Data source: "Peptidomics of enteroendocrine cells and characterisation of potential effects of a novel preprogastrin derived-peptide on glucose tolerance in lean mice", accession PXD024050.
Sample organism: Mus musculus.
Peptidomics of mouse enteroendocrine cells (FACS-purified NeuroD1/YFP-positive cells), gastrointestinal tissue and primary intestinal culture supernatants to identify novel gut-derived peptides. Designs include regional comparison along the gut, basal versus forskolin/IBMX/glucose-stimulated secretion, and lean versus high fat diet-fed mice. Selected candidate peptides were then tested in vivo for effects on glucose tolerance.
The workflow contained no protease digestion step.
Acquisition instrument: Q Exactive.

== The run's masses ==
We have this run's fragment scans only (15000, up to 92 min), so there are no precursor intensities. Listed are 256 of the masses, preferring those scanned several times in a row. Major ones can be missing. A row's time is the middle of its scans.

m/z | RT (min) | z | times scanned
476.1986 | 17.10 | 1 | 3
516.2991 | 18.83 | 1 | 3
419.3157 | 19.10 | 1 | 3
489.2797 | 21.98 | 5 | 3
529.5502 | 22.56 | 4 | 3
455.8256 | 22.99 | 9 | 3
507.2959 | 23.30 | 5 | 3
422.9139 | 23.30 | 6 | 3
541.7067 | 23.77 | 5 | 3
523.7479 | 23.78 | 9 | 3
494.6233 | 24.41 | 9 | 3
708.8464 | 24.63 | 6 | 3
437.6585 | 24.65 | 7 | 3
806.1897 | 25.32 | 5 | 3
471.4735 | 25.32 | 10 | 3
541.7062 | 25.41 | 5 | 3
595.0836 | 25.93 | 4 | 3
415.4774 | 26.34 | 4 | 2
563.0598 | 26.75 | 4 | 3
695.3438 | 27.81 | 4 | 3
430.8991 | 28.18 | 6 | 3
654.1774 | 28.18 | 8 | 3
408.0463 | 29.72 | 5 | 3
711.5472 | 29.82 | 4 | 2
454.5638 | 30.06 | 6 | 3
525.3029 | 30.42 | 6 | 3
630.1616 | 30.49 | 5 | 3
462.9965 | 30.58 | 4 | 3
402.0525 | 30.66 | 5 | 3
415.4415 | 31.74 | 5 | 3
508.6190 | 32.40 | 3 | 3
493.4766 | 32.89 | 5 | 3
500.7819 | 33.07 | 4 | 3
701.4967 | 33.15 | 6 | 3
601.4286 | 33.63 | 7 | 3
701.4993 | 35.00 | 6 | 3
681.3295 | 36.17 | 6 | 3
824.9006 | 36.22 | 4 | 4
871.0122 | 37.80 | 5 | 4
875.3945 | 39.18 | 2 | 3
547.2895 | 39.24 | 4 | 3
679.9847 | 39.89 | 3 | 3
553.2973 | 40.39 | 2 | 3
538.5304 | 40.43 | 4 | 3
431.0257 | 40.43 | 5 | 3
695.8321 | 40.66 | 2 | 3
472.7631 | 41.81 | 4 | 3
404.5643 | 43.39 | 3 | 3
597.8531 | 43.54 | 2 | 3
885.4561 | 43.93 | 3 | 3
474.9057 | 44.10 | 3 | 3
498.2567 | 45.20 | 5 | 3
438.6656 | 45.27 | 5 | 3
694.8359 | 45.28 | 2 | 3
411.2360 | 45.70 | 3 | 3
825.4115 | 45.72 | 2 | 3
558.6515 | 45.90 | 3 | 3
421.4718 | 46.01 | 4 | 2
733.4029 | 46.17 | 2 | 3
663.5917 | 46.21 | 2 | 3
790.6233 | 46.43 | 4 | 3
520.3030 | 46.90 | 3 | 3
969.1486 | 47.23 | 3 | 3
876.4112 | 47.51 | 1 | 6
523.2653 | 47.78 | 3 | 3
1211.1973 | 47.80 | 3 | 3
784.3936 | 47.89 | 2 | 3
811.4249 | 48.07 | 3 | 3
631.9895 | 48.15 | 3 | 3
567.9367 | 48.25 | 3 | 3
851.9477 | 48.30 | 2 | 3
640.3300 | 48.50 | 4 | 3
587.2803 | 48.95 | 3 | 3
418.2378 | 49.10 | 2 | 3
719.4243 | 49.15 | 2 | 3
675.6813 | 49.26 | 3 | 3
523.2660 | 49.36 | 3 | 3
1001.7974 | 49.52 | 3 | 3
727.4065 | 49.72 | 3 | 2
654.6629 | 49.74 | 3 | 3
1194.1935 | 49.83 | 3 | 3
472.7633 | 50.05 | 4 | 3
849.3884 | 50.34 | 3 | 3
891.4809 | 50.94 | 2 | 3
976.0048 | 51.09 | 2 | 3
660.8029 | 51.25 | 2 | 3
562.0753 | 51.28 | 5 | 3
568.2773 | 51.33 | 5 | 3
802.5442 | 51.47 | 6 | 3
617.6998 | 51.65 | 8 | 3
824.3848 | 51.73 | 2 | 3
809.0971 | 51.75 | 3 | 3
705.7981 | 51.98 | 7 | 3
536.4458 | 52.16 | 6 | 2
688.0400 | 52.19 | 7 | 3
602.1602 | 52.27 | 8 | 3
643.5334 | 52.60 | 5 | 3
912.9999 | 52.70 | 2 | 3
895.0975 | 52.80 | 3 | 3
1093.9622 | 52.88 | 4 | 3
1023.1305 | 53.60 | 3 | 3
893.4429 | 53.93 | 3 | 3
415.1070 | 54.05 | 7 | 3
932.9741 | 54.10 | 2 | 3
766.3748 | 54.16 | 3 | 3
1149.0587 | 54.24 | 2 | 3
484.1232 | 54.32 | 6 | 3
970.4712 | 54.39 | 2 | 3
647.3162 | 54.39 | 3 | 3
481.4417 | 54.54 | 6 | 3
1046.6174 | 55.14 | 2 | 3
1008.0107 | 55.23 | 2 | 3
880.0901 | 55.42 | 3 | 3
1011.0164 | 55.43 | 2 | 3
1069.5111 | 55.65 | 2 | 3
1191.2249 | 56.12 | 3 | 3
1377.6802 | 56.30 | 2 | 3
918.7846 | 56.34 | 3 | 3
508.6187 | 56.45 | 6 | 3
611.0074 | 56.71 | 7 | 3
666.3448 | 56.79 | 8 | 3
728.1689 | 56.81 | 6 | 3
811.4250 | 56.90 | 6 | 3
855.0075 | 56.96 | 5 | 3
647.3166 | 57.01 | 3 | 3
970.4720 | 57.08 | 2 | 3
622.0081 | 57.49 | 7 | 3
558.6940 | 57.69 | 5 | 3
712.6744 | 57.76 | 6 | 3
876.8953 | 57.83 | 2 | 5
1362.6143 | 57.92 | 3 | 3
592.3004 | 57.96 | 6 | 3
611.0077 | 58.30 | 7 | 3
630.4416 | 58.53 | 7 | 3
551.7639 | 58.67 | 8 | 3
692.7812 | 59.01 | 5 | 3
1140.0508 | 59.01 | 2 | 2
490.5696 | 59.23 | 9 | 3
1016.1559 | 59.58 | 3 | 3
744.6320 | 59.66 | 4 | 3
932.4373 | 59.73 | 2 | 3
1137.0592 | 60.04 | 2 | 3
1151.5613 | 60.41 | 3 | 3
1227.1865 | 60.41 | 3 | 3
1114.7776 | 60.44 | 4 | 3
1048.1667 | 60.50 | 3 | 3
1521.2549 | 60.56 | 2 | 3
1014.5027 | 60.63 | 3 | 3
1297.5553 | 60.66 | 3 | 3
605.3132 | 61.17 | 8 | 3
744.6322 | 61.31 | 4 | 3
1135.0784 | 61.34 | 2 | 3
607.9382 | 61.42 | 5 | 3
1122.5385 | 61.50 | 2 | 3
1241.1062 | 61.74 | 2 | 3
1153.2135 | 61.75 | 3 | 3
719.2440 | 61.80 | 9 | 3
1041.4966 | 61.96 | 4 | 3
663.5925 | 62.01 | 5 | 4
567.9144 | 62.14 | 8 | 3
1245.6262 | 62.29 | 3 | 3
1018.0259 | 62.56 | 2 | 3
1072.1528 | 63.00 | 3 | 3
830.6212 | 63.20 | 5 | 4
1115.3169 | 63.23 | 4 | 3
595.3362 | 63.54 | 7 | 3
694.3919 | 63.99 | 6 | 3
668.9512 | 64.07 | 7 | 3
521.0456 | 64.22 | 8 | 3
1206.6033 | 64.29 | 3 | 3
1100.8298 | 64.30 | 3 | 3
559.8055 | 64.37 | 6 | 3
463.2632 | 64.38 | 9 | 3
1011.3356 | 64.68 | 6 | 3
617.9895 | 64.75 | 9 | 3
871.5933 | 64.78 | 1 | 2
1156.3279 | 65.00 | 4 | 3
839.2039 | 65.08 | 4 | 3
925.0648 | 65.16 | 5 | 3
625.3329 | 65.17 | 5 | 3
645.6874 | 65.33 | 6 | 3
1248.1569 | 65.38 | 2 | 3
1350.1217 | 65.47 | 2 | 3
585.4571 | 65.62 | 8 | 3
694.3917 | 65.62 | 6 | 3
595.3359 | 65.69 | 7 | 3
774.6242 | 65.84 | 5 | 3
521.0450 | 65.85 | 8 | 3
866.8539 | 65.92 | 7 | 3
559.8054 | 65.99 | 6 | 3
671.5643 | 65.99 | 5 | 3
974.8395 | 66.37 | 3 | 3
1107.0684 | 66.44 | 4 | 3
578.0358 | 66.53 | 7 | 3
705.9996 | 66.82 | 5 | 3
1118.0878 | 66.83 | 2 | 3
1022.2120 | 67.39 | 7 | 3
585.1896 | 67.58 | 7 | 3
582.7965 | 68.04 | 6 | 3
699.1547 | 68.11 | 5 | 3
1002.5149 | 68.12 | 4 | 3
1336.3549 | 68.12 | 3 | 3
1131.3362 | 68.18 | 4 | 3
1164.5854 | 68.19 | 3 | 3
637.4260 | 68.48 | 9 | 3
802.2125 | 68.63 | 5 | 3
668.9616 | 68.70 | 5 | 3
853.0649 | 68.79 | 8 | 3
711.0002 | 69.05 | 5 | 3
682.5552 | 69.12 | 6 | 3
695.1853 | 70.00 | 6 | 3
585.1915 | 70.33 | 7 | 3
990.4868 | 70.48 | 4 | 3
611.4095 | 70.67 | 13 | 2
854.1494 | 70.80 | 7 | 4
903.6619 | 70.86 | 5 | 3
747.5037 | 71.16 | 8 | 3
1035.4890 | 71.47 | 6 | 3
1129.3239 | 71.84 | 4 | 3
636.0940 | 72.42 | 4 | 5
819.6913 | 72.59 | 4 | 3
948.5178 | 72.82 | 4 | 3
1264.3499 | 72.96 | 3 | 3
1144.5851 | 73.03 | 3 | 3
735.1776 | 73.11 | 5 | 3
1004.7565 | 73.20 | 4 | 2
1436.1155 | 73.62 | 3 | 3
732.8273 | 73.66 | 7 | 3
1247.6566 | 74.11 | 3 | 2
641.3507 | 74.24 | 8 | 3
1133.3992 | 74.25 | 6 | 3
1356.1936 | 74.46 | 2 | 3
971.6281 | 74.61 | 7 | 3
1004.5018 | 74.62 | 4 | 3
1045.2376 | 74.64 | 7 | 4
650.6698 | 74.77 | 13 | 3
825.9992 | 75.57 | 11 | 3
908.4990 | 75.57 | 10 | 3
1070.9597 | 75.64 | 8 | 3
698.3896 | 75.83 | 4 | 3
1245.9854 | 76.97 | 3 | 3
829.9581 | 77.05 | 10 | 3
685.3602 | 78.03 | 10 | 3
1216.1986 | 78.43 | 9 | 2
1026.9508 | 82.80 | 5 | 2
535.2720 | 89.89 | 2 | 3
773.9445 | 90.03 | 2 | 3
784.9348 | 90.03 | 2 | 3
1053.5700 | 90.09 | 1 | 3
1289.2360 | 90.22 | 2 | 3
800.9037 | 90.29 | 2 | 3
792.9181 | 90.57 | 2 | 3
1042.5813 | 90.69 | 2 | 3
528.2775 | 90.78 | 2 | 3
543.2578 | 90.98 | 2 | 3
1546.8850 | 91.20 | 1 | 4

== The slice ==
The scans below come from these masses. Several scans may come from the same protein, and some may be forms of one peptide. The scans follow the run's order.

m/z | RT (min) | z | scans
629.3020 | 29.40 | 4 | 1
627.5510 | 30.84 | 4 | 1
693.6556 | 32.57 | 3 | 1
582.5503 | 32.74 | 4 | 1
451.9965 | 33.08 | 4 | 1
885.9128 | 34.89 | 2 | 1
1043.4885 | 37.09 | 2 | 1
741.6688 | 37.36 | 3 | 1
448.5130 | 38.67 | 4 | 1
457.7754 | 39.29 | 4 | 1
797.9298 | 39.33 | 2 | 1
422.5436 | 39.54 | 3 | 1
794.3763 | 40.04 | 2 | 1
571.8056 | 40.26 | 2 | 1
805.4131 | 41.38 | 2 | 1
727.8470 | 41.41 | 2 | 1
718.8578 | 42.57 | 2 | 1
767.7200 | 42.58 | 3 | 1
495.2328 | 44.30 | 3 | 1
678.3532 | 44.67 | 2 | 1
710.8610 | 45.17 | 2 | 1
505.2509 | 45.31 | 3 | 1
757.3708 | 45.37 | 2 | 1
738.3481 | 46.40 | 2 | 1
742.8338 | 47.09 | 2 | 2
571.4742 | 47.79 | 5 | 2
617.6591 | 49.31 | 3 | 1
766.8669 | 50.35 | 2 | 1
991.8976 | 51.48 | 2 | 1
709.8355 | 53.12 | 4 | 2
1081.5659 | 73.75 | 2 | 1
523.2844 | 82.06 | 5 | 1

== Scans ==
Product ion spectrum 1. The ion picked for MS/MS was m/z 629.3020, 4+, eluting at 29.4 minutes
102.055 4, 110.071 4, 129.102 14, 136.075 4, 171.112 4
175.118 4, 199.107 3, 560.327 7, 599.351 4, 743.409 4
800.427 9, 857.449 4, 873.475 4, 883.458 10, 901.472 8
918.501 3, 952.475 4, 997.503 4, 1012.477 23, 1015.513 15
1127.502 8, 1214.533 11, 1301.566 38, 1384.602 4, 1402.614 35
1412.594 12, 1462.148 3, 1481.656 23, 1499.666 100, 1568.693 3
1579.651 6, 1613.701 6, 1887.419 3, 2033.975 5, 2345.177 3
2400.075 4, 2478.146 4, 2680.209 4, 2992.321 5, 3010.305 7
Proposed peptide: LSRLESGGTNPTSSDSYSDRASAR, 0.99
Peak assignments: 1499.666 y14 | 1301.566 y12 | 1402.614 y13 | 1012.477 y9 | 1481.656 y14-H2O | 1015.513 b10 | 1214.533 y11 | 883.458 b9-H2O | 800.427 b8 | 1127.502 y10 | 901.472 b9 | 560.327 y5 | 1613.701 y15 | 599.351 b5 | 1384.602 y13-H2O | 997.503 b10-H2O | 171.112 int PT-CO | 175.118 y1 | 136.075 imm. Y | 102.055 imm. E | 743.409 b7 | 873.475 a9 | 199.107 int PT

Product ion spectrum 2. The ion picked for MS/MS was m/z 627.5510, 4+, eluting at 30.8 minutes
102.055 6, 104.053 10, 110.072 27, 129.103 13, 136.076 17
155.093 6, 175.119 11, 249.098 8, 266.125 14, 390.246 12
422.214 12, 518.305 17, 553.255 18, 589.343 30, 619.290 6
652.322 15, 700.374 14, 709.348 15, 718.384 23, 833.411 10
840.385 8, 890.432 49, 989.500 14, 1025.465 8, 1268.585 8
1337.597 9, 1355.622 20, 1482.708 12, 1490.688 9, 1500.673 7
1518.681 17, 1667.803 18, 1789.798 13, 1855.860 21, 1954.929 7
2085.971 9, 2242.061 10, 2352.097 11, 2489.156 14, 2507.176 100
Proposed peptide: HQGVMVGMGQKDSYVGDEAQSKR, 0.99
Peak assignments: 2507.176 p | 890.432 y8 | 589.343 y5 | 110.072 imm. H | 718.384 y6 | 1855.860 y17 | 1355.622 b13 | 553.255 b5 | 1667.803 y15 | 518.305 y4 | 136.076 imm. Y | 1518.681 b14 | 709.348 b7 | 652.322 b6 | 989.500 y9 | 700.374 y6-H2O | 266.125 b2 | 1789.798 b17 | 390.246 y3 | 422.214 b4 | 1482.708 y13 | 175.119 y1 | 2352.097 y22-H2O | 104.053 imm. M | 833.411 y7 | 2242.061 y21 | 1337.597 b13-H2O | 1490.688 a14 | 2085.971 y19 | 840.385 b8 | 1268.585 b12 | 249.098 b2-NH3 | 1025.465 b10 | 1500.673 b14-H2O | 1954.929 y18 | 102.055 imm. E | 619.290 y17+++

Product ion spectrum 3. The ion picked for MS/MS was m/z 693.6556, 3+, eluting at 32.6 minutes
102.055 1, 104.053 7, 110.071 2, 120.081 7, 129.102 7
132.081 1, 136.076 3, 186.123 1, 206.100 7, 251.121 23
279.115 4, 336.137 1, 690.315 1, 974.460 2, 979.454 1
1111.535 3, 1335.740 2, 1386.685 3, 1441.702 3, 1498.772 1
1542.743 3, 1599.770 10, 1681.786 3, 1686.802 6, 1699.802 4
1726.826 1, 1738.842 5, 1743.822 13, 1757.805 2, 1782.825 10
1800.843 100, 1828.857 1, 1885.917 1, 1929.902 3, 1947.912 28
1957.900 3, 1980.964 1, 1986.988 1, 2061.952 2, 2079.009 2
Proposed peptide: MFGGSGTSSRPSSNRSYVTT, 0.90
Peak assignments: 1800.843 y18 | 1947.912 y19 | 251.121 a2 | 1743.822 y17 | 1599.770 y15 | 1782.825 y18-H2O | 104.053 imm. M | 120.081 imm. F | 1686.802 y16 | 279.115 b2 | 1929.902 y19-H2O | 1441.702 y13 | 1542.743 y14 | 1111.535 y10 | 136.076 imm. Y | 974.460 y19++ | 102.055 y1-H2O | 336.137 b3

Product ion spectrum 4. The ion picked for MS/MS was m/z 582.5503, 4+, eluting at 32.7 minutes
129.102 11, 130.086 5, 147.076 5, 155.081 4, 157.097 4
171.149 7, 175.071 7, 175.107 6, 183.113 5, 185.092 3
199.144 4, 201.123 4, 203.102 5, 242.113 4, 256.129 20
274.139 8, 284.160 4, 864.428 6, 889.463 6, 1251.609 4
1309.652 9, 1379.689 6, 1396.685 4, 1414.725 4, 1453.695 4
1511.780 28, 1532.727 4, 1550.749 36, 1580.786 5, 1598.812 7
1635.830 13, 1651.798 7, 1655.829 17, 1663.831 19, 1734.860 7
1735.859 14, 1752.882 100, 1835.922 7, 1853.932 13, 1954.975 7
Proposed peptide: SSVVTTPGSPSLGRHPGAHQGNLA, 0.90
Peak assignments: 1752.882 y18 | 1511.780 y15 | 256.129 b3-H2O | 1655.829 y17 | 1735.859 y18-NH3 | 1853.932 y19 | 274.139 b3 | 171.149 int VV-CO | 1598.812 y16 | 1835.922 y19-H2O | 1954.975 y20 | 175.071 b2 | 1734.860 y18-H2O | 175.107 int TT-CO | 864.428 y9 | 1580.786 y16-H2O | 147.076 a2 | 183.113 int VT-H2O | 203.102 int TT | 242.113 int PGS | 201.123 int VT | 199.144 int VV | 1414.725 y14 | 157.097 int SP-CO | 155.081 int PG | 185.092 int SP

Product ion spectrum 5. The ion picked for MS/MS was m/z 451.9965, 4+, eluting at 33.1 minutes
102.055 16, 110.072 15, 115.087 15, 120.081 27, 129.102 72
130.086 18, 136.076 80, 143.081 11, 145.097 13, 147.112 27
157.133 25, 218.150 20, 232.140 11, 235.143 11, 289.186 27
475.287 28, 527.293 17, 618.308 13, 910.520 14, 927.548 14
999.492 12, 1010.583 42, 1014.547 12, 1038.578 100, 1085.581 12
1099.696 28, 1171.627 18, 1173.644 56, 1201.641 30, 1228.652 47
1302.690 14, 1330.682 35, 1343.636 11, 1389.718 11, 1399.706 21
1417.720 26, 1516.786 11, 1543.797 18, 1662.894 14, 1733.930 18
Proposed peptide: AALRDVRQQYESVAAK, 0.99
Peak assignments: 1038.578 b9 | 136.076 imm. Y | 129.102 y1-H2O | 1173.644 a10 | 1010.583 a9 | 1330.682 b11 | 1201.641 b10 | 475.287 y5 | 147.112 y1 | 289.186 y3 | 1417.720 b12 | 1399.706 b12-H2O | 218.150 y2 | 1733.930 y15 | 130.086 y1-NH3 | 527.293 b5 | 102.055 imm. E | 115.087 a2 | 910.520 b8 | 1662.894 y14 | 1302.690 a11 | 145.097 y3++ | 1516.786 b13 | 143.081 b2 | 1389.718 a12

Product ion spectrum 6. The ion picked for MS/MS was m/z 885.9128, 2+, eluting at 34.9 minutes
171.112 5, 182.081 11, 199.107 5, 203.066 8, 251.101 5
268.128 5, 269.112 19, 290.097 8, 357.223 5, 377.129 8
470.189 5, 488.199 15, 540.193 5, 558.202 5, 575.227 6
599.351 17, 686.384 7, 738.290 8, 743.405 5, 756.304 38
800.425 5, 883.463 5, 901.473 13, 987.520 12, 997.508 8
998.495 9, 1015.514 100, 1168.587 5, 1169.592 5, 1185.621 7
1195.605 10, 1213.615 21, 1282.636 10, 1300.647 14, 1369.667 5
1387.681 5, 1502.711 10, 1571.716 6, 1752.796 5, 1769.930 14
Compared with scan 1, this peptide measures about 743.37 Da lighter. Shared peaks include scan 1's b5, b7, b8, b9 and b10. Shifted by that mass: scan 1's y9 to 269.112 (y2 here), y12 to 558.202 (y5 here), y14 to 756.304 (y7 here).
Proposed peptide: LSRLESGGTNPTSSDSY, 0.99
Peak assignments: 1015.514 b10 | 756.304 y7 | 1213.615 b12 | 269.112 y2 | 599.351 b5 | 488.199 int PTSSD | 1300.647 b13 | 901.473 b9 | 987.520 a10 | 182.081 y1 | 1282.636 b13-H2O | 1502.711 b15 | 1195.605 b12-H2O | 998.495 b10-NH3 | 290.097 int SSD | 203.066 int SD | 997.508 b10-H2O | 377.129 int SSDS | 738.290 y7-H2O | 1185.621 a12 | 686.384 b6 | 575.227 int PTSSDS | 1571.716 b16-H2O | 743.405 b7 | 357.223 b3 | 800.425 b8 | 199.107 int PT | 1369.667 b14-H2O | 883.463 b9-H2O | 251.101 y2-H2O | 558.202 y5 | 540.193 y5-H2O | 171.112 int PT-CO | 1387.681 b14

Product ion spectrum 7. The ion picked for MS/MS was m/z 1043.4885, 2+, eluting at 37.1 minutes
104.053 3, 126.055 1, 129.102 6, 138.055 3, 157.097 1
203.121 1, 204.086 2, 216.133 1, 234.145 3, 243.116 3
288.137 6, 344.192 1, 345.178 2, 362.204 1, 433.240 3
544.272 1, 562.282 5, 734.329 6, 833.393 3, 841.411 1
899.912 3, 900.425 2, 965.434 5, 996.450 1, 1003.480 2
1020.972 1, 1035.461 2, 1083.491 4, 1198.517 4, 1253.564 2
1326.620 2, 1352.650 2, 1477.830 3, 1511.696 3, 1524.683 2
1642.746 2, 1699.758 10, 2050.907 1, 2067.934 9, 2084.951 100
Proposed peptide: GVMVGMGQKDSYVGDEAQSK, 0.99
Peak assignments: 1699.758 y16 | 734.329 y7 | 288.137 b3 | 129.102 a2 | 965.434 y18++ | 562.282 y5 | 1198.517 y11 | 1083.491 y10 | 433.240 y4 | 234.145 y2 | 899.912 y17++ | 1511.696 y14 | 104.053 imm. M | 833.393 y8 | 1642.746 y15 | 1326.620 y12 | 345.178 y3-NH3 | 1524.683 b15 | 1253.564 b12 | 1003.480 b10 | 344.192 y3-H2O | 362.204 y3 | 996.450 y9 | 216.133 y2-H2O | 157.097 b2 | 544.272 y5-H2O

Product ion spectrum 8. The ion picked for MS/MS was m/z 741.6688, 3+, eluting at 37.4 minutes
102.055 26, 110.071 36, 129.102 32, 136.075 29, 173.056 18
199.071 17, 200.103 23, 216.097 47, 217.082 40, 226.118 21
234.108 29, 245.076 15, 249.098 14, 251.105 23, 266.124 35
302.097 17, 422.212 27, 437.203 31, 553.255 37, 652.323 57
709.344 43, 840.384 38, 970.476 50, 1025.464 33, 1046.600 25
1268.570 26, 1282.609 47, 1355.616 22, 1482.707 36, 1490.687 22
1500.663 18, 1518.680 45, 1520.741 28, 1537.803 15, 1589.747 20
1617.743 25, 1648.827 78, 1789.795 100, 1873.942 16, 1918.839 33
Relative to scan 2, the neutral mass is about 284.19 Da lighter. Recurring here: that scan's b5, b6, b7, b8, b10, b13, b14 and b17. Shifted by that mass: scan 2's y4 to 234.108 (y2 here).
Proposed peptide: HQGVMVGMGQKDSYVGDEAQS, 0.99
Peak assignments: 1789.795 b17 | 652.323 b6 | 216.097 y2-H2O | 1518.680 b14 | 709.344 b7 | 217.082 y2-NH3 | 840.384 b8 | 553.255 b5 | 110.071 imm. H | 266.124 b2 | 1918.839 b18 | 1025.464 b10 | 234.108 y2 | 136.075 imm. Y | 422.212 b4 | 102.055 imm. E | 1617.743 b15 | 251.105 int SY | 200.103 int AQ | 1490.687 a14 | 1355.616 b13 | 1589.747 a15 | 173.056 int GD | 1500.663 b14-H2O | 302.097 int GDE | 245.076 int DE | 249.098 b2-NH3

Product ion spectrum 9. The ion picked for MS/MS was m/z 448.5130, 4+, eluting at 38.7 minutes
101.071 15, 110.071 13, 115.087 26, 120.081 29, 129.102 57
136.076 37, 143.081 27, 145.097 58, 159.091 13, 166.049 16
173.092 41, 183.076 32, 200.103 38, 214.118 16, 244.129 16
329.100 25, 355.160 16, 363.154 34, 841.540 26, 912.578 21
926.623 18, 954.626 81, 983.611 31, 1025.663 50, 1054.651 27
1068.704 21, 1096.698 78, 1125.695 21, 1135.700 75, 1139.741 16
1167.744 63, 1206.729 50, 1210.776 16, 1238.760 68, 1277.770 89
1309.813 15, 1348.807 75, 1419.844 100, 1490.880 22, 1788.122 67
Proposed peptide: AQTAAAAAPRIKKFAIY, 0.90
Peak assignments: 1419.844 y13 | 1277.770 y11 | 1135.700 y9 | 1348.807 y12 | 1206.729 y10 | 200.103 b2 | 136.076 imm. Y | 183.076 b2-NH3 | 120.081 imm. F | 1490.880 y14 | 214.118 int AAA | 355.160 b4-NH3 | 244.129 int TAA | 101.071 imm. Q

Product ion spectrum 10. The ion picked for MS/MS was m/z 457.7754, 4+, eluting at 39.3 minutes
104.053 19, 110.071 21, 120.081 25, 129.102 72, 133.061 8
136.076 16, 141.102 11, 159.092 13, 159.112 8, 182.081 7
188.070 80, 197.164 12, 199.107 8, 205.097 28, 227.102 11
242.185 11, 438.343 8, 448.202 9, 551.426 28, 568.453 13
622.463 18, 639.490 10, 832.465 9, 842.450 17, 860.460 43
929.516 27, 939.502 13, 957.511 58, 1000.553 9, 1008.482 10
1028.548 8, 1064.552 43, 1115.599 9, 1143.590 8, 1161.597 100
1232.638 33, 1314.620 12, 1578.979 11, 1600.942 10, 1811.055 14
Proposed peptide: KIKIIAPPERKYSVW, 0.90
Peak assignments: 1161.597 y9 | 1064.552 y8 | 1232.638 y10 | 205.097 y1 | 136.076 imm. Y | 159.092 imm. W | 242.185 b2 | 1143.590 y9-H2O

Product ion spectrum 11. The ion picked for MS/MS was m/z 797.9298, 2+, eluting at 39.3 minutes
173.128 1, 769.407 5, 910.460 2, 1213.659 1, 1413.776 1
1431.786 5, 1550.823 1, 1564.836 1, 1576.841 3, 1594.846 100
Proposed peptide: SLGSALRPSTSRSLY, 0.60
Peak assignments: 1594.846 p | 910.460 y8 | 1213.659 b12 | 1413.776 b14 | 173.128 a2

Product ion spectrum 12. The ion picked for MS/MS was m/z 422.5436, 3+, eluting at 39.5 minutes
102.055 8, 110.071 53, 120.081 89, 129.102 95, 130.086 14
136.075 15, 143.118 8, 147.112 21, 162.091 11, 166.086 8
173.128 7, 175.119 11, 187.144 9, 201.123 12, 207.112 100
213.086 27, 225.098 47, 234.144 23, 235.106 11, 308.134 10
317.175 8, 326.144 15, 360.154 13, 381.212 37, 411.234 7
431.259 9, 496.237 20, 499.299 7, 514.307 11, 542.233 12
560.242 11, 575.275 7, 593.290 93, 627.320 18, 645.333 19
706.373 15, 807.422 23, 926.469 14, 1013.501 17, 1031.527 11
Proposed peptide: SFSHTLPDFSK, 0.99
Peak assignments: 207.112 a2 | 129.102 y1-H2O | 593.290 y5 | 120.081 imm. F | 110.071 imm. H | 225.098 int SH | 381.212 y3 | 213.086 int PD | 807.422 y7 | 234.144 y2 | 147.112 y1 | 496.237 y4 | 1013.501 y9-H2O | 326.144 int SHT | 706.373 y6 | 130.086 y1-NH3 | 926.469 y8-H2O | 360.154 int PDF | 542.233 b5-H2O | 560.242 b5 | 235.106 b2 | 308.134 int SHT-H2O | 575.275 y5-H2O

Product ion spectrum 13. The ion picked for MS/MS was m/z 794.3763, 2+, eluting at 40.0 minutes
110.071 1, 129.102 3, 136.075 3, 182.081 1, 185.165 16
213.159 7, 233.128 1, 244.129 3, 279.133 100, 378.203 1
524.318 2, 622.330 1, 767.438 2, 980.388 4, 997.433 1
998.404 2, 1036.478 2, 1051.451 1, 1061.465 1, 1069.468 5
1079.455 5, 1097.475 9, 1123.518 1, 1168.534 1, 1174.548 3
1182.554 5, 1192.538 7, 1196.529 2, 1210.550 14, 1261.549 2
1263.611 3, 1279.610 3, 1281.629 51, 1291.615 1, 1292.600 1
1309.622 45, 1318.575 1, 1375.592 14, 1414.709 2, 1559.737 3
Proposed peptide: IVGGYTC[Carbamidomethyl]RESSVPY, 0.99
Peak assignments: 279.133 y2 | 1281.629 a12 | 1309.622 b12 | 185.165 a2 | 1375.592 y12 | 1210.550 b11 | 1192.538 b11-H2O | 213.159 b2 | 1182.554 a11 | 136.075 imm. Y | 1036.478 b9 | 1261.549 y10 | 182.081 y1 | 1291.615 b12-H2O | 1318.575 y11 | 378.203 y3 | 997.433 y8 | 1292.600 b12-NH3 | 1123.518 b10

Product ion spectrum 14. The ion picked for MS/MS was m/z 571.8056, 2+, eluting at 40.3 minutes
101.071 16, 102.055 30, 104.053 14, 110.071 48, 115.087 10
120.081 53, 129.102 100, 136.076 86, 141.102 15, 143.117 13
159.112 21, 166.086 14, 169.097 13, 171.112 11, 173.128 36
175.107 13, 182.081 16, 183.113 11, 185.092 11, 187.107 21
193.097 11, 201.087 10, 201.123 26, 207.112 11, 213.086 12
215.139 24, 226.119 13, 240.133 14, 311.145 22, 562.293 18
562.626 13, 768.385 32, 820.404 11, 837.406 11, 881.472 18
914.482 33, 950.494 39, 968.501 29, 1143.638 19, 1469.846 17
Proposed peptide: KPEQLGDISVG, 0.90
Peak assignments: 950.494 b9-H2O | 768.385 b7 | 102.055 imm. E | 968.501 b9 | 881.472 b8 | 101.071 imm. Q | 175.107 y2

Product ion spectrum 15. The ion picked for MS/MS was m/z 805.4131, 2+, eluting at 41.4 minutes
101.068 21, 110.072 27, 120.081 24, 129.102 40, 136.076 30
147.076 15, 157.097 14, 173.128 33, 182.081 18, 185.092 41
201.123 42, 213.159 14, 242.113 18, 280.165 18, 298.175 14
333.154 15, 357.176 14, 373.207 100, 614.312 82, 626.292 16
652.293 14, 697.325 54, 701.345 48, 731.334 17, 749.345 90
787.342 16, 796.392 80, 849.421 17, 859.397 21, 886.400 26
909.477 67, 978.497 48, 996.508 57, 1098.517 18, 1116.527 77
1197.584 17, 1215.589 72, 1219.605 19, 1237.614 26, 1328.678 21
Proposed peptide: SSLHSNAVISPGSPSLG, 0.90
Peak assignments: 373.207 y4 | 614.312 y7 | 796.392 b8 | 909.477 b9 | 996.508 b10 | 697.325 b7 | 701.345 y8 | 978.497 b10-H2O | 201.123 int SL | 185.092 int SP | 173.128 int SL-CO | 110.072 imm. H | 1237.614 b13 | 1219.605 b13-H2O | 280.165 int ISP-H2O | 242.113 int SPG | 626.292 b6 | 147.076 a2 | 157.097 int SP-CO | 298.175 int ISP | 213.159 int VI

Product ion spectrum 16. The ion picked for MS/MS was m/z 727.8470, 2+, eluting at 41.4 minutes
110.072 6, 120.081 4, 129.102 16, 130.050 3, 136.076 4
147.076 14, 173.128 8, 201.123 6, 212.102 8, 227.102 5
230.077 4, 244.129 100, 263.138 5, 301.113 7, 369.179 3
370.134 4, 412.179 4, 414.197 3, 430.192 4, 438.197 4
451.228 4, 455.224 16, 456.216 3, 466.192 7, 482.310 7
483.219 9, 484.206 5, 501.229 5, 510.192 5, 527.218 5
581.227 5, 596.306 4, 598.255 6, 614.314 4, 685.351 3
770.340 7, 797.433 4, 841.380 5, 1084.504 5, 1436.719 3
Proposed peptide: SLNDALAGSGNPNPQ, 0.99
Peak assignments: 244.129 y2 | 455.224 y4 | 147.076 y1 | 483.219 b5-H2O | 212.102 int NP | 173.128 a2 | 301.113 int NDA | 770.340 y8 | 201.123 b2 | 841.380 y9 | 501.229 b5 | 227.102 y2-NH3 | 484.206 b5-NH3 | 596.306 b6-H2O | 430.192 b4 | 412.179 b4-H2O | 438.197 y4-NH3 | 614.314 b6 | 230.077 int ND | 685.351 b7 | 130.050 y1-NH3 | 414.197 int LNDA

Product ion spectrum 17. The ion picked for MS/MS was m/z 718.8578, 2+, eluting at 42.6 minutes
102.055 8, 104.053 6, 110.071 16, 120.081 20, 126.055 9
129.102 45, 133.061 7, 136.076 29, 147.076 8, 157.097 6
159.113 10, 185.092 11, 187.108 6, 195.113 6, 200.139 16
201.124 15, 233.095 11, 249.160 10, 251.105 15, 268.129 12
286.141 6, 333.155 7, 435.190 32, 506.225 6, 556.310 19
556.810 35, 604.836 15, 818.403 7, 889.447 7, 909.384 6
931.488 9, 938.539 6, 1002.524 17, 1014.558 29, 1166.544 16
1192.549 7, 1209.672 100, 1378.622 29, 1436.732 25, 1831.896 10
Proposed peptide: M[Oxidation]QKEITALAPSTM, 0.90
Peak assignments: 435.190 y4 | 1002.524 b9 | 251.105 y2 | 233.095 y2-H2O | 931.488 b8 | 102.055 imm. E | 818.403 b7 | 506.225 y5 | 104.053 imm. M

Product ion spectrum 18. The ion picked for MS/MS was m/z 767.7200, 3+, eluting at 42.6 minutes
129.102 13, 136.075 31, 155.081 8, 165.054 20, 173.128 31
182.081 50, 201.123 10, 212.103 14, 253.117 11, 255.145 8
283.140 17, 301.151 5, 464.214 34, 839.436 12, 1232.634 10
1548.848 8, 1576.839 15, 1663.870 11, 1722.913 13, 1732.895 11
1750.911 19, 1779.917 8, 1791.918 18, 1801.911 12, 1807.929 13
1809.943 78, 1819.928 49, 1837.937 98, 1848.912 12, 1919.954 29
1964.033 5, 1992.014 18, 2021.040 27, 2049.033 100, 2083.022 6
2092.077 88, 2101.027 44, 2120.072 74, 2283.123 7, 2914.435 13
Proposed peptide: SLGSALRPSTSRSLYSSSPGGAY, 0.90
Peak assignments: 2049.033 b21 | 1837.937 b18 | 2092.077 a22 | 1809.943 a18 | 2120.072 b22 | 182.081 y1 | 1819.928 b18-H2O | 2101.027 y21 | 464.214 y5 | 173.128 a2 | 136.075 imm. Y | 2021.040 a21 | 1750.911 b17 | 1992.014 b20 | 283.140 int PGGA | 1576.839 b15 | 212.103 int PGG | 1722.913 a17 | 253.117 y2 | 1663.870 b16 | 1732.895 b17-H2O | 201.123 b2 | 155.081 int PG | 1548.848 a15 | 2083.022 y21-H2O

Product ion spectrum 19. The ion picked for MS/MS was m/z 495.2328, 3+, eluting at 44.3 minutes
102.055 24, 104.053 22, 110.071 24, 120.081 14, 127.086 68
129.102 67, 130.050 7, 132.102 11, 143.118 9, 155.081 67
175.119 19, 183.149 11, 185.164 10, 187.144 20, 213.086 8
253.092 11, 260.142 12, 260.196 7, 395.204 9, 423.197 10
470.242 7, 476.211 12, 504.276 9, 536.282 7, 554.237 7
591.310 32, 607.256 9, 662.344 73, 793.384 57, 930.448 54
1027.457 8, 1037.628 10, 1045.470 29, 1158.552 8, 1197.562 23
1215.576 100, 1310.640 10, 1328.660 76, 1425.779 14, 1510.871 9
Proposed peptide: KMSEMEEEMKVL, 0.90
Peak assignments: 102.055 imm. E | 104.053 imm. M | 476.211 b4 | 260.142 b2 | 132.102 y1 | 607.256 b5
Probable co-eluting peptide: GPLGLDHMASSIER/3 at m/z 494.92, with 155.081 b2 | 175.119 y1 | 504.276 y4 | 591.310 y5 | 662.344 y6 | 793.384 y7 | 930.448 y8 | 1045.470 y9 | 1158.552 y10 | 1215.576 y11 | 1328.660 y12

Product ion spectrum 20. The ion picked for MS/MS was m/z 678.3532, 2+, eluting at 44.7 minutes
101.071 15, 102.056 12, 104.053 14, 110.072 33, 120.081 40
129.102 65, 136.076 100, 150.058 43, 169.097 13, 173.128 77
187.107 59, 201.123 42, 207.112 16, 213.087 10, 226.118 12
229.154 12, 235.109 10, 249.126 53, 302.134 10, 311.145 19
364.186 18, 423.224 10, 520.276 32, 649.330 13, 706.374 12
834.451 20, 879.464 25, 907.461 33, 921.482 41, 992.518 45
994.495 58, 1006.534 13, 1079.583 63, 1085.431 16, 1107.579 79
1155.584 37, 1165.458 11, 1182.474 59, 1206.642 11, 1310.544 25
Proposed peptide: SLYASGRTTGIVM, 0.99
Peak assignments: 136.076 imm. Y | 1107.579 b11 | 173.128 a2 | 1079.583 a11 | 994.495 b10 | 249.126 y2 | 992.518 y10 | 150.058 y1 | 201.123 b2 | 921.482 y9 | 1155.584 y11 | 520.276 y5 | 834.451 y8 | 364.186 b3 | 207.112 int YA-CO | 104.053 imm. M | 1206.642 b12 | 235.109 int YA

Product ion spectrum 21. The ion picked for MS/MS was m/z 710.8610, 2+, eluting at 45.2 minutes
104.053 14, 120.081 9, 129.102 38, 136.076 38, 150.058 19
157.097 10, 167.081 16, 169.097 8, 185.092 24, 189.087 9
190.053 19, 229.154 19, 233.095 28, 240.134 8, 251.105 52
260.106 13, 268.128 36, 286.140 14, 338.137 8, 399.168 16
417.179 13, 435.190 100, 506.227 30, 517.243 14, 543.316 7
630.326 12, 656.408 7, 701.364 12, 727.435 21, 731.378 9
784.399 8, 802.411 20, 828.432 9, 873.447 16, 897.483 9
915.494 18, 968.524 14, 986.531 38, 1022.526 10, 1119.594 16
Relative to scan 17, the neutral mass is about 15.99 Da lighter. Shared peaks include scan 17's y2, y4 and y5. Moved by the same mass: that scan's b7 to 802.411, b8 to 915.494, b9 to 986.531.
Proposed peptide: MQKEITALAPSTM, 0.99
Peak assignments: 435.190 y4 | 251.105 y2 | 986.531 b9 | 268.128 int PST-H2O | 506.227 y5 | 233.095 y2-H2O | 185.092 int PS | 802.411 b7 | 150.058 y1 | 915.494 b8 | 167.081 int PS-H2O | 286.140 int PST | 104.053 imm. M | 968.524 b9-H2O | 517.243 b4 | 417.179 y4-H2O | 260.106 b2 | 630.326 b5 | 157.097 int PS-CO | 189.087 int ST | 731.378 b6 | 897.483 b8-H2O | 784.399 b7-H2O | 169.097 int AP | 338.137 y3

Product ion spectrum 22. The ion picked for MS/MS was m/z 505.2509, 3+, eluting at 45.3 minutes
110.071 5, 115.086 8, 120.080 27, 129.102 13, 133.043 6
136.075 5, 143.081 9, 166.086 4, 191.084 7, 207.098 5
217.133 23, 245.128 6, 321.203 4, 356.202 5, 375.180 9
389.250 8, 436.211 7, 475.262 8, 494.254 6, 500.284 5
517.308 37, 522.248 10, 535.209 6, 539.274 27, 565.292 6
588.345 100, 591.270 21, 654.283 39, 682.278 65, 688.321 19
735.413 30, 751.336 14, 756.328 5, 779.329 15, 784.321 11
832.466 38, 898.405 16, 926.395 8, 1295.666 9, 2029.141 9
Proposed peptide: SMRFC[Carbamidomethyl]PFAQRTL, 0.99
Peak assignments: 588.345 y5 | 682.278 b5 | 654.283 a5 | 832.466 y7 | 517.308 y4 | 735.413 y6 | 120.080 imm. F | 217.133 int PF-CO | 898.405 a7 | 779.329 b6 | 751.336 a6 | 522.248 b4 | 1295.666 y10 | 375.180 b3 | 389.250 y3 | 926.395 b7 | 191.084 a2 | 133.043 imm. C(cam) | 494.254 a4 | 245.128 int PF | 500.284 y4-NH3 | 356.202 int AQR

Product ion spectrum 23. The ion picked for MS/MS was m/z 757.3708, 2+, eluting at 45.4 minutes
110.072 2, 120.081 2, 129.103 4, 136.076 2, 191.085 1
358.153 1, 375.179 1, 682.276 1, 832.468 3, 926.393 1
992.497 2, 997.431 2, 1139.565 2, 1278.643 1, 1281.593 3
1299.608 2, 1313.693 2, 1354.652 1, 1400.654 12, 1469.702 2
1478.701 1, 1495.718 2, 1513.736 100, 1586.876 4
The same neutral mass as scan 22, at another charge and at about the same time. Shared peaks include that scan's b3, b5, b7 and y7.
Proposed peptide: SMRFC[Carbamidomethyl]PFAQRTL, 0.90
Peak assignments: 1513.736 p | 832.468 y7 | 1281.593 b10 | 1139.565 y9 | 997.431 b8 | 120.081 imm. F | 992.497 y8 | 1278.643 y10-NH3 | 926.393 b7 | 191.085 a2 | 358.153 b3-NH3 | 375.179 b3 | 682.276 b5

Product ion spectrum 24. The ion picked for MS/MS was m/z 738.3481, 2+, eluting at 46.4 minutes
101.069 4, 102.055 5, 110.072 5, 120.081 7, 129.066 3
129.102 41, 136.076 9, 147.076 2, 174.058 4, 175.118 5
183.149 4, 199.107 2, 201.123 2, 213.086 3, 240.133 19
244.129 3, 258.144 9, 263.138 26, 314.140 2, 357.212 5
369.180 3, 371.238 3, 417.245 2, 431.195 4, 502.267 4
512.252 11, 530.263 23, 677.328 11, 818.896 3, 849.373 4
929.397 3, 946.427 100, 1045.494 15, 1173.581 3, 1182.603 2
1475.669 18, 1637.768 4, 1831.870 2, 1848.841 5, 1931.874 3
Proposed peptide: [Acetyl]-MEKVPGDMEIER, 0.99
Peak assignments: 946.427 y8 | 530.263 b4 | 240.133 int EK-H2O | 1045.494 y9 | 677.328 y5 | 512.252 b4-H2O | 258.144 int EK | 357.212 int EKV | 102.055 imm. E | 175.118 y1 | 849.373 y7 | 431.195 b3 | 502.267 a4 | 174.058 b1 | 1173.581 y10 | 929.397 y8-NH3 | 417.245 y3

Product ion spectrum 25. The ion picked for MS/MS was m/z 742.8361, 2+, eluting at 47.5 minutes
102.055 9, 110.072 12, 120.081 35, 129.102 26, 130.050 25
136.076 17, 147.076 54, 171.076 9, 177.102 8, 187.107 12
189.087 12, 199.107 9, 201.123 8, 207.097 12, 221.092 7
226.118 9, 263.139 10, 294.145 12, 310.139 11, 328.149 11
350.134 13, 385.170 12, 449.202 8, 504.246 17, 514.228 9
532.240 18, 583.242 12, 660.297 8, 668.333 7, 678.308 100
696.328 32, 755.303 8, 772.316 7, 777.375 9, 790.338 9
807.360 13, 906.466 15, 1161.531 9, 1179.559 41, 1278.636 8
Proposed peptide: GFNSSTNVPTEGFQ, 0.90
Peak assignments: 678.308 y6 | 147.076 y1 | 120.081 imm. F | 130.050 y1-NH3 | 532.240 int PTEGF | 807.360 b8 | 294.145 y2 | 189.087 int ST | 385.170 int PTEG | 328.149 int PTE | 310.139 int PTE-H2O | 790.338 b8-NH3 | 171.076 int ST-H2O | 199.107 int PT | 777.375 y7 | 102.055 imm. E | 177.102 a2 | 660.297 y6-H2O

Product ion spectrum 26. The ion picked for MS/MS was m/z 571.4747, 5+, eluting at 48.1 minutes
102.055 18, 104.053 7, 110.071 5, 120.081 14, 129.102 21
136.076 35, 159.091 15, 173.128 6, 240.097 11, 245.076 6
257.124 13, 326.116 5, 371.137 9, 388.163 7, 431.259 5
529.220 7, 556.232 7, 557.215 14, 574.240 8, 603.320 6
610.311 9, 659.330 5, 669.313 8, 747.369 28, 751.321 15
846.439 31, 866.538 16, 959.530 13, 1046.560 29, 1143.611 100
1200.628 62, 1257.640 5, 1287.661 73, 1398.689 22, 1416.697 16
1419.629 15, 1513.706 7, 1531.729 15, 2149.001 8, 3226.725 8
Proposed peptide: QQMWISKQEYDESGPSIVHRKC[Carbamidomethyl]F, 0.99
Peak assignments: 1143.611 y9 | 1287.661 y11 | 1200.628 y10 | 136.076 imm. Y | 846.439 y6 | 1046.560 y8 | 747.369 y5 | 1398.689 y12-H2O | 102.055 imm. E | 1416.697 y12 | 1419.629 b11-H2O | 159.091 imm. W | 1531.729 y13 | 120.081 imm. F | 557.215 b4-NH3 | 959.530 y7 | 257.124 b2 | 240.097 b2-NH3 | 371.137 b3-NH3 | 610.311 y4 | 2149.001 y18-H2O | 669.313 b5-H2O | 574.240 b4 | 1513.706 y13-H2O | 556.232 b4-H2O | 104.053 imm. M | 388.163 b3 | 245.076 int DE | 326.116 y2 | 110.071 imm. H

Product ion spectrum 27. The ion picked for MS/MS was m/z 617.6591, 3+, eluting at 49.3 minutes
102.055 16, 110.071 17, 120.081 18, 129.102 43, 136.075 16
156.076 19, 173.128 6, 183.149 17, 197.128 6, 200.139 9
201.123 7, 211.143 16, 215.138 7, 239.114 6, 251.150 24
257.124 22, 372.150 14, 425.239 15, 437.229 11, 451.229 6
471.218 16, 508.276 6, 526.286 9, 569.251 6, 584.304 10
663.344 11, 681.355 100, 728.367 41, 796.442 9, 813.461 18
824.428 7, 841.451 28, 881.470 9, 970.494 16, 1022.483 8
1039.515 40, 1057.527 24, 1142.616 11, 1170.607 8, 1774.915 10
Proposed peptide: NLRETNLESLPLVDTH, 0.99
Peak assignments: 681.355 y6 | 728.367 b6 | 1039.515 b9-H2O | 841.451 b7 | 1057.527 b9 | 257.124 y2 | 156.076 y1 | 813.461 a7 | 110.071 imm. H | 183.149 int LP-CO | 471.218 y4 | 211.143 int LP | 970.494 b8 | 102.055 imm. E | 425.239 int PLVD | 372.150 y3 | 663.344 y6-H2O | 1142.616 a10 | 584.304 y5 | 526.286 int PLVDT | 881.470 y8 | 200.139 a2 | 1170.607 b10 | 201.123 int SL | 824.428 b7-NH3 | 173.128 int SL-CO | 239.114 y2-H2O

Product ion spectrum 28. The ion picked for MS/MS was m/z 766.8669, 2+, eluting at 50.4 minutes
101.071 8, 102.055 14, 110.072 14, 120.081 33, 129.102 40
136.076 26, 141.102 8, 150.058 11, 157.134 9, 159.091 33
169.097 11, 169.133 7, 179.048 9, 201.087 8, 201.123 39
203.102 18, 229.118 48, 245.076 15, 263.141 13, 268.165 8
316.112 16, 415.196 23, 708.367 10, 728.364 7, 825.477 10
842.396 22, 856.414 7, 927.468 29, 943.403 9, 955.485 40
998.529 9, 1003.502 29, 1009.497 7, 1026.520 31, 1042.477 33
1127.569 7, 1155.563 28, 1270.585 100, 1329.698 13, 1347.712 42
Proposed peptide: VEVERDNLAEDIM, 0.99
Peak assignments: 1270.585 b11 | 229.118 b2 | 955.485 b8 | 201.123 a2 | 1026.520 b9 | 1155.563 b10 | 842.396 b7 | 316.112 int AED | 245.076 int ED | 102.055 imm. E | 263.141 y2 | 150.058 y1 | 998.529 a9 | 201.087 int AE | 1009.497 b9-NH3 | 728.364 b6 | 1127.569 a10

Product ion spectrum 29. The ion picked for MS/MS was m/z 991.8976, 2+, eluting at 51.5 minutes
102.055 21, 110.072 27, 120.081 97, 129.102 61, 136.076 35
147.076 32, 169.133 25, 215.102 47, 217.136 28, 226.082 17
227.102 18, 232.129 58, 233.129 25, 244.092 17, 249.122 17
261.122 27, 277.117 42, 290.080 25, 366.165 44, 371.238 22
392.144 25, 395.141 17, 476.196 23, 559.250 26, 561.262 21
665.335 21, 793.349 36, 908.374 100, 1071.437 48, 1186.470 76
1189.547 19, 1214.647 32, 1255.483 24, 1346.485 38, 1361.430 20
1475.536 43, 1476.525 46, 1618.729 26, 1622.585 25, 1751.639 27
Proposed peptide: IMC[Carbamidomethyl]RMTDYDC[Carbamidomethyl]EFENV, 0.99
Peak assignments: 908.374 b7 | 120.081 imm. F | 1186.470 b9 | 232.129 y2 | 1071.437 b8 | 215.102 y2-NH3 | 1475.536 b11 | 277.117 int EF | 1346.485 b10 | 793.349 b6 | 136.076 imm. Y | 217.136 a2 | 1751.639 b13 | 290.080 int C[Carbamidomethyl]E | 1622.585 b12 | 102.055 imm. E | 561.262 b4 | 244.092 int EN | 226.082 int EN-H2O | 249.122 int EF-CO

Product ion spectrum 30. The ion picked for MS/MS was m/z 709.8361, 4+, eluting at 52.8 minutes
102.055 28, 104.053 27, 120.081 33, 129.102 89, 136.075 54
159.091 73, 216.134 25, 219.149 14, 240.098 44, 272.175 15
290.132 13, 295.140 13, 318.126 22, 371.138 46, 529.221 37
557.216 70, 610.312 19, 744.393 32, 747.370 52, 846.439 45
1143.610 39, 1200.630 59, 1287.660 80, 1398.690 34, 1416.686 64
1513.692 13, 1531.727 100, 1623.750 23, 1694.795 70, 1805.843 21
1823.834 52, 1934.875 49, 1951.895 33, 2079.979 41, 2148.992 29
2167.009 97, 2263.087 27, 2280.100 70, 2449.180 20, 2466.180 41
Against scan 26, the neutral mass is about 17.02 Da lighter. Recurring here: scan 26's y4, y5, y6, y9, y10, y11 and y13. Moved by the same mass: scan 26's b2 to 240.098, b3 to 371.138, b4 to 557.216.
Proposed peptide: [Gln->pyro-Glu]-QQMWISKQEYDESGPSIVHRKC[Carbamidomethyl]F, 0.99
Peak assignments: 1531.727 y13 | 2167.009 y18 | 1287.660 y11 | 159.091 imm. W | 557.216 b4 | 2280.100 y19 | 1694.795 y14 | 1200.630 y10 | 136.075 imm. Y | 747.370 y5 | 1823.834 y15 | 1934.875 y16-NH3 | 371.138 b3 | 846.439 y6 | 240.098 b2 | 2079.979 y17 | 2466.180 y20 | 1143.610 y9 | 529.221 a4 | 1398.690 y12-H2O | 120.081 imm. F | 1951.895 y16 | 2148.992 y18-H2O | 102.055 imm. E | 104.053 imm. M | 2263.087 y19-NH3 | 216.134 int SK | 318.126 int MW | 610.312 y4 | 290.132 int MW-CO

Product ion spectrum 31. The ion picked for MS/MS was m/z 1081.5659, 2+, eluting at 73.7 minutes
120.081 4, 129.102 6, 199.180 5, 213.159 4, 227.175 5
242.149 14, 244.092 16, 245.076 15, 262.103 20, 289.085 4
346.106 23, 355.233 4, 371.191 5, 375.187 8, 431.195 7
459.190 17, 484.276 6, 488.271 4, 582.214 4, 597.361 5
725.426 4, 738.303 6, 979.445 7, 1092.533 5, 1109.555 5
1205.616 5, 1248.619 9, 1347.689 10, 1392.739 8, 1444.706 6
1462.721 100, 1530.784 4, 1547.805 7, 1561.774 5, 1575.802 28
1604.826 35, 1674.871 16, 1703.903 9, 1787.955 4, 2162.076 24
Proposed peptide: AGELLLQGVHDDVDIVLLQD, 0.98
Peak assignments: 1462.721 b14 | 1575.802 b15 | 262.103 y2 | 244.092 y2-H2O | 1674.871 b16 | 245.076 y2-NH3 | 242.149 int LQ | 1347.689 b13 | 1248.619 b12 | 375.187 y3 | 1547.805 a15 | 484.276 b5 | 1444.706 b14-H2O | 227.175 int LL | 371.191 b4 | 597.361 b6 | 199.180 int LL-CO | 1787.955 b17 | 355.233 int LLQ | 213.159 int IV | 488.271 y4

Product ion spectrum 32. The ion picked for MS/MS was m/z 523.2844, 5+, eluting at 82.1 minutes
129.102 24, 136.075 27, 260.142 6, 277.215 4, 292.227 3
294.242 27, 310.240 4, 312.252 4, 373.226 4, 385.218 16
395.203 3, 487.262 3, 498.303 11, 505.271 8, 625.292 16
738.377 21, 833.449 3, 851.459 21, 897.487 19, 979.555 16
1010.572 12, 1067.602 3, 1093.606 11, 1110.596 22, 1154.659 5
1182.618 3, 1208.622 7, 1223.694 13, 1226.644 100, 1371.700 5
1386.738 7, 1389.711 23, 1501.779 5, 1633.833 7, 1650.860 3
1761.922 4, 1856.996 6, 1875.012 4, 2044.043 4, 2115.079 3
Proposed peptide: RLDLAGRDLTDYLMKILTERGY, 0.99
Peak assignments: 1226.644 b11 | 136.075 imm. Y | 1389.711 b12 | 1110.596 y9 | 851.459 y7 | 738.377 y6 | 897.487 b8 | 625.292 y5 | 979.555 y8 | 385.218 b3 | 1010.572 b9 | 498.303 b4 | 1093.606 b10-H2O | 1386.738 y11 | 1633.833 b14 | 1856.996 b16-H2O | 260.142 int MK | 1501.779 y12 | 1371.700 b12-H2O | 373.226 int LMK | 2044.043 y17 | 1875.012 b16 | 1761.922 b15 | 2115.079 y18 | 395.203 y3 | 833.449 y7-H2O

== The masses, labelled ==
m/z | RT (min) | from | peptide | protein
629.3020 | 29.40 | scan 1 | LSRLESGGTNPTSSDSYSDRASAR | Ppp1r12b
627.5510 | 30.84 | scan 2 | HQGVMVGMGQKDSYVGDEAQSKR | Actb (or a close relative)
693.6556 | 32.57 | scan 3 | MFGGSGTSSRPSSNRSYVTT | Vim
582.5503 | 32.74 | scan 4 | SSVVTTPGSPSLGRHPGAHQGNLA | Tns1
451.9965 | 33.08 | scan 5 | AALRDVRQQYESVAAK | Vim
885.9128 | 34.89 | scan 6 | LSRLESGGTNPTSSDSY | Ppp1r12b
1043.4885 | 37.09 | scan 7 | GVMVGMGQKDSYVGDEAQSK | Actb (or a close relative)
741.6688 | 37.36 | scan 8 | HQGVMVGMGQKDSYVGDEAQS | Actb (or a close relative)
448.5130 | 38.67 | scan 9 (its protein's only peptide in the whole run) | AQTAAAAAPRIKKFAIY | Sdhb (rests on one peptide)
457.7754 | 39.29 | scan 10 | KIKIIAPPERKYSVW | Actb (or a close relative)
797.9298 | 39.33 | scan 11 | SLGSALRPSTSRSLY (uncertain) | Vim, if the peptide is right
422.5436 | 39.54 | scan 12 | SFSHTLPDFSK | Tns1
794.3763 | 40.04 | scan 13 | IVGGYTC[Carbamidomethyl]RESSVPY | Prss2
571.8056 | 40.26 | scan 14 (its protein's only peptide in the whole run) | KPEQLGDISVG | Acaa1a (or a close relative) (rests on one peptide)
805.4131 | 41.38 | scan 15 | SSLHSNAVISPGSPSLG | Tns1
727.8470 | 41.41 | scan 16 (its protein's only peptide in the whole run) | SLNDALAGSGNPNPQ | Lgals3 (rests on one peptide)
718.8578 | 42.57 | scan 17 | M[Oxidation]QKEITALAPSTM | Actb (or a close relative)
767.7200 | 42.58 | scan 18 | SLGSALRPSTSRSLYSSSPGGAY | Vim
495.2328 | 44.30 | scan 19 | KMSEMEEEMKVL | Ppp1r12b
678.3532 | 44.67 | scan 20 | SLYASGRTTGIVM | Actb (or a close relative)
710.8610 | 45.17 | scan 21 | MQKEITALAPSTM | Actb (or a close relative)
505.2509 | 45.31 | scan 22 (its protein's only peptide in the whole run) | SMRFC[Carbamidomethyl]PFAQRTL | Gsto1 (rests on one peptide)
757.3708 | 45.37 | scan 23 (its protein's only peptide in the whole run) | SMRFC[Carbamidomethyl]PFAQRTL | Gsto1 (rests on one peptide)
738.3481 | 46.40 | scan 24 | [Acetyl]-MEKVPGDMEIER | Cygb
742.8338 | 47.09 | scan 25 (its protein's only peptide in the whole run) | GFNSSTNVPTEGFQ | Kpna4 (rests on one peptide)
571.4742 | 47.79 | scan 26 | QQMWISKQEYDESGPSIVHRKC[Carbamidomethyl]F | Actb (or a close relative)
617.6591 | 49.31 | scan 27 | NLRETNLESLPLVDTH | Vim
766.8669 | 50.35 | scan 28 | VEVERDNLAEDIM | Vim
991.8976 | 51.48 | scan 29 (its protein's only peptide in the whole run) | IMC[Carbamidomethyl]RMTDYDC[Carbamidomethyl]EFENV | Dpt (rests on one peptide)
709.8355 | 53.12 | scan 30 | [Gln->pyro-Glu]-QQMWISKQEYDESGPSIVHRKC[Carbamidomethyl]F | Actb (or a close relative)
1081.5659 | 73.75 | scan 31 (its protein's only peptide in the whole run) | AGELLLQGVHDDVDIVLLQD | Abracl (rests on one peptide)
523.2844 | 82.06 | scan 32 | RLDLAGRDLTDYLMKILTERGY | Actb (or a close relative)

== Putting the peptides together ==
- Scans 1, 6 and 19: 3 peptides of Protein phosphatase 1 regulatory subunit 12B (Ppp1r12b, Q8BG95). These scans cover residues 828-851 and 939-950 of its 976 residues.
- Scans 2, 7, 8, 10, 17, 20, 21, 26, 30 and 32: 8 peptides of Actin, cytoplasmic 1 (Actb, P60710). These scans cover residues 40-62, 141-153, 177-198, 313-340 and 353-375 of its 375 residues. Each could also come from a close relative.
- Scans 3, 5, 18, 27 and 28: 5 peptides of Vimentin (Vim, P20152). These scans cover residues 14-33, 39-61, 171-183, 267-282 and 422-437 of its 466 residues. Scan 11 may belong here too.
- Scans 4, 12 and 15: 3 peptides of Tensin-1 (Tns1, E9Q0S6). These scans cover residues 1415-1455 and 1582-1592 of its 1888 residues.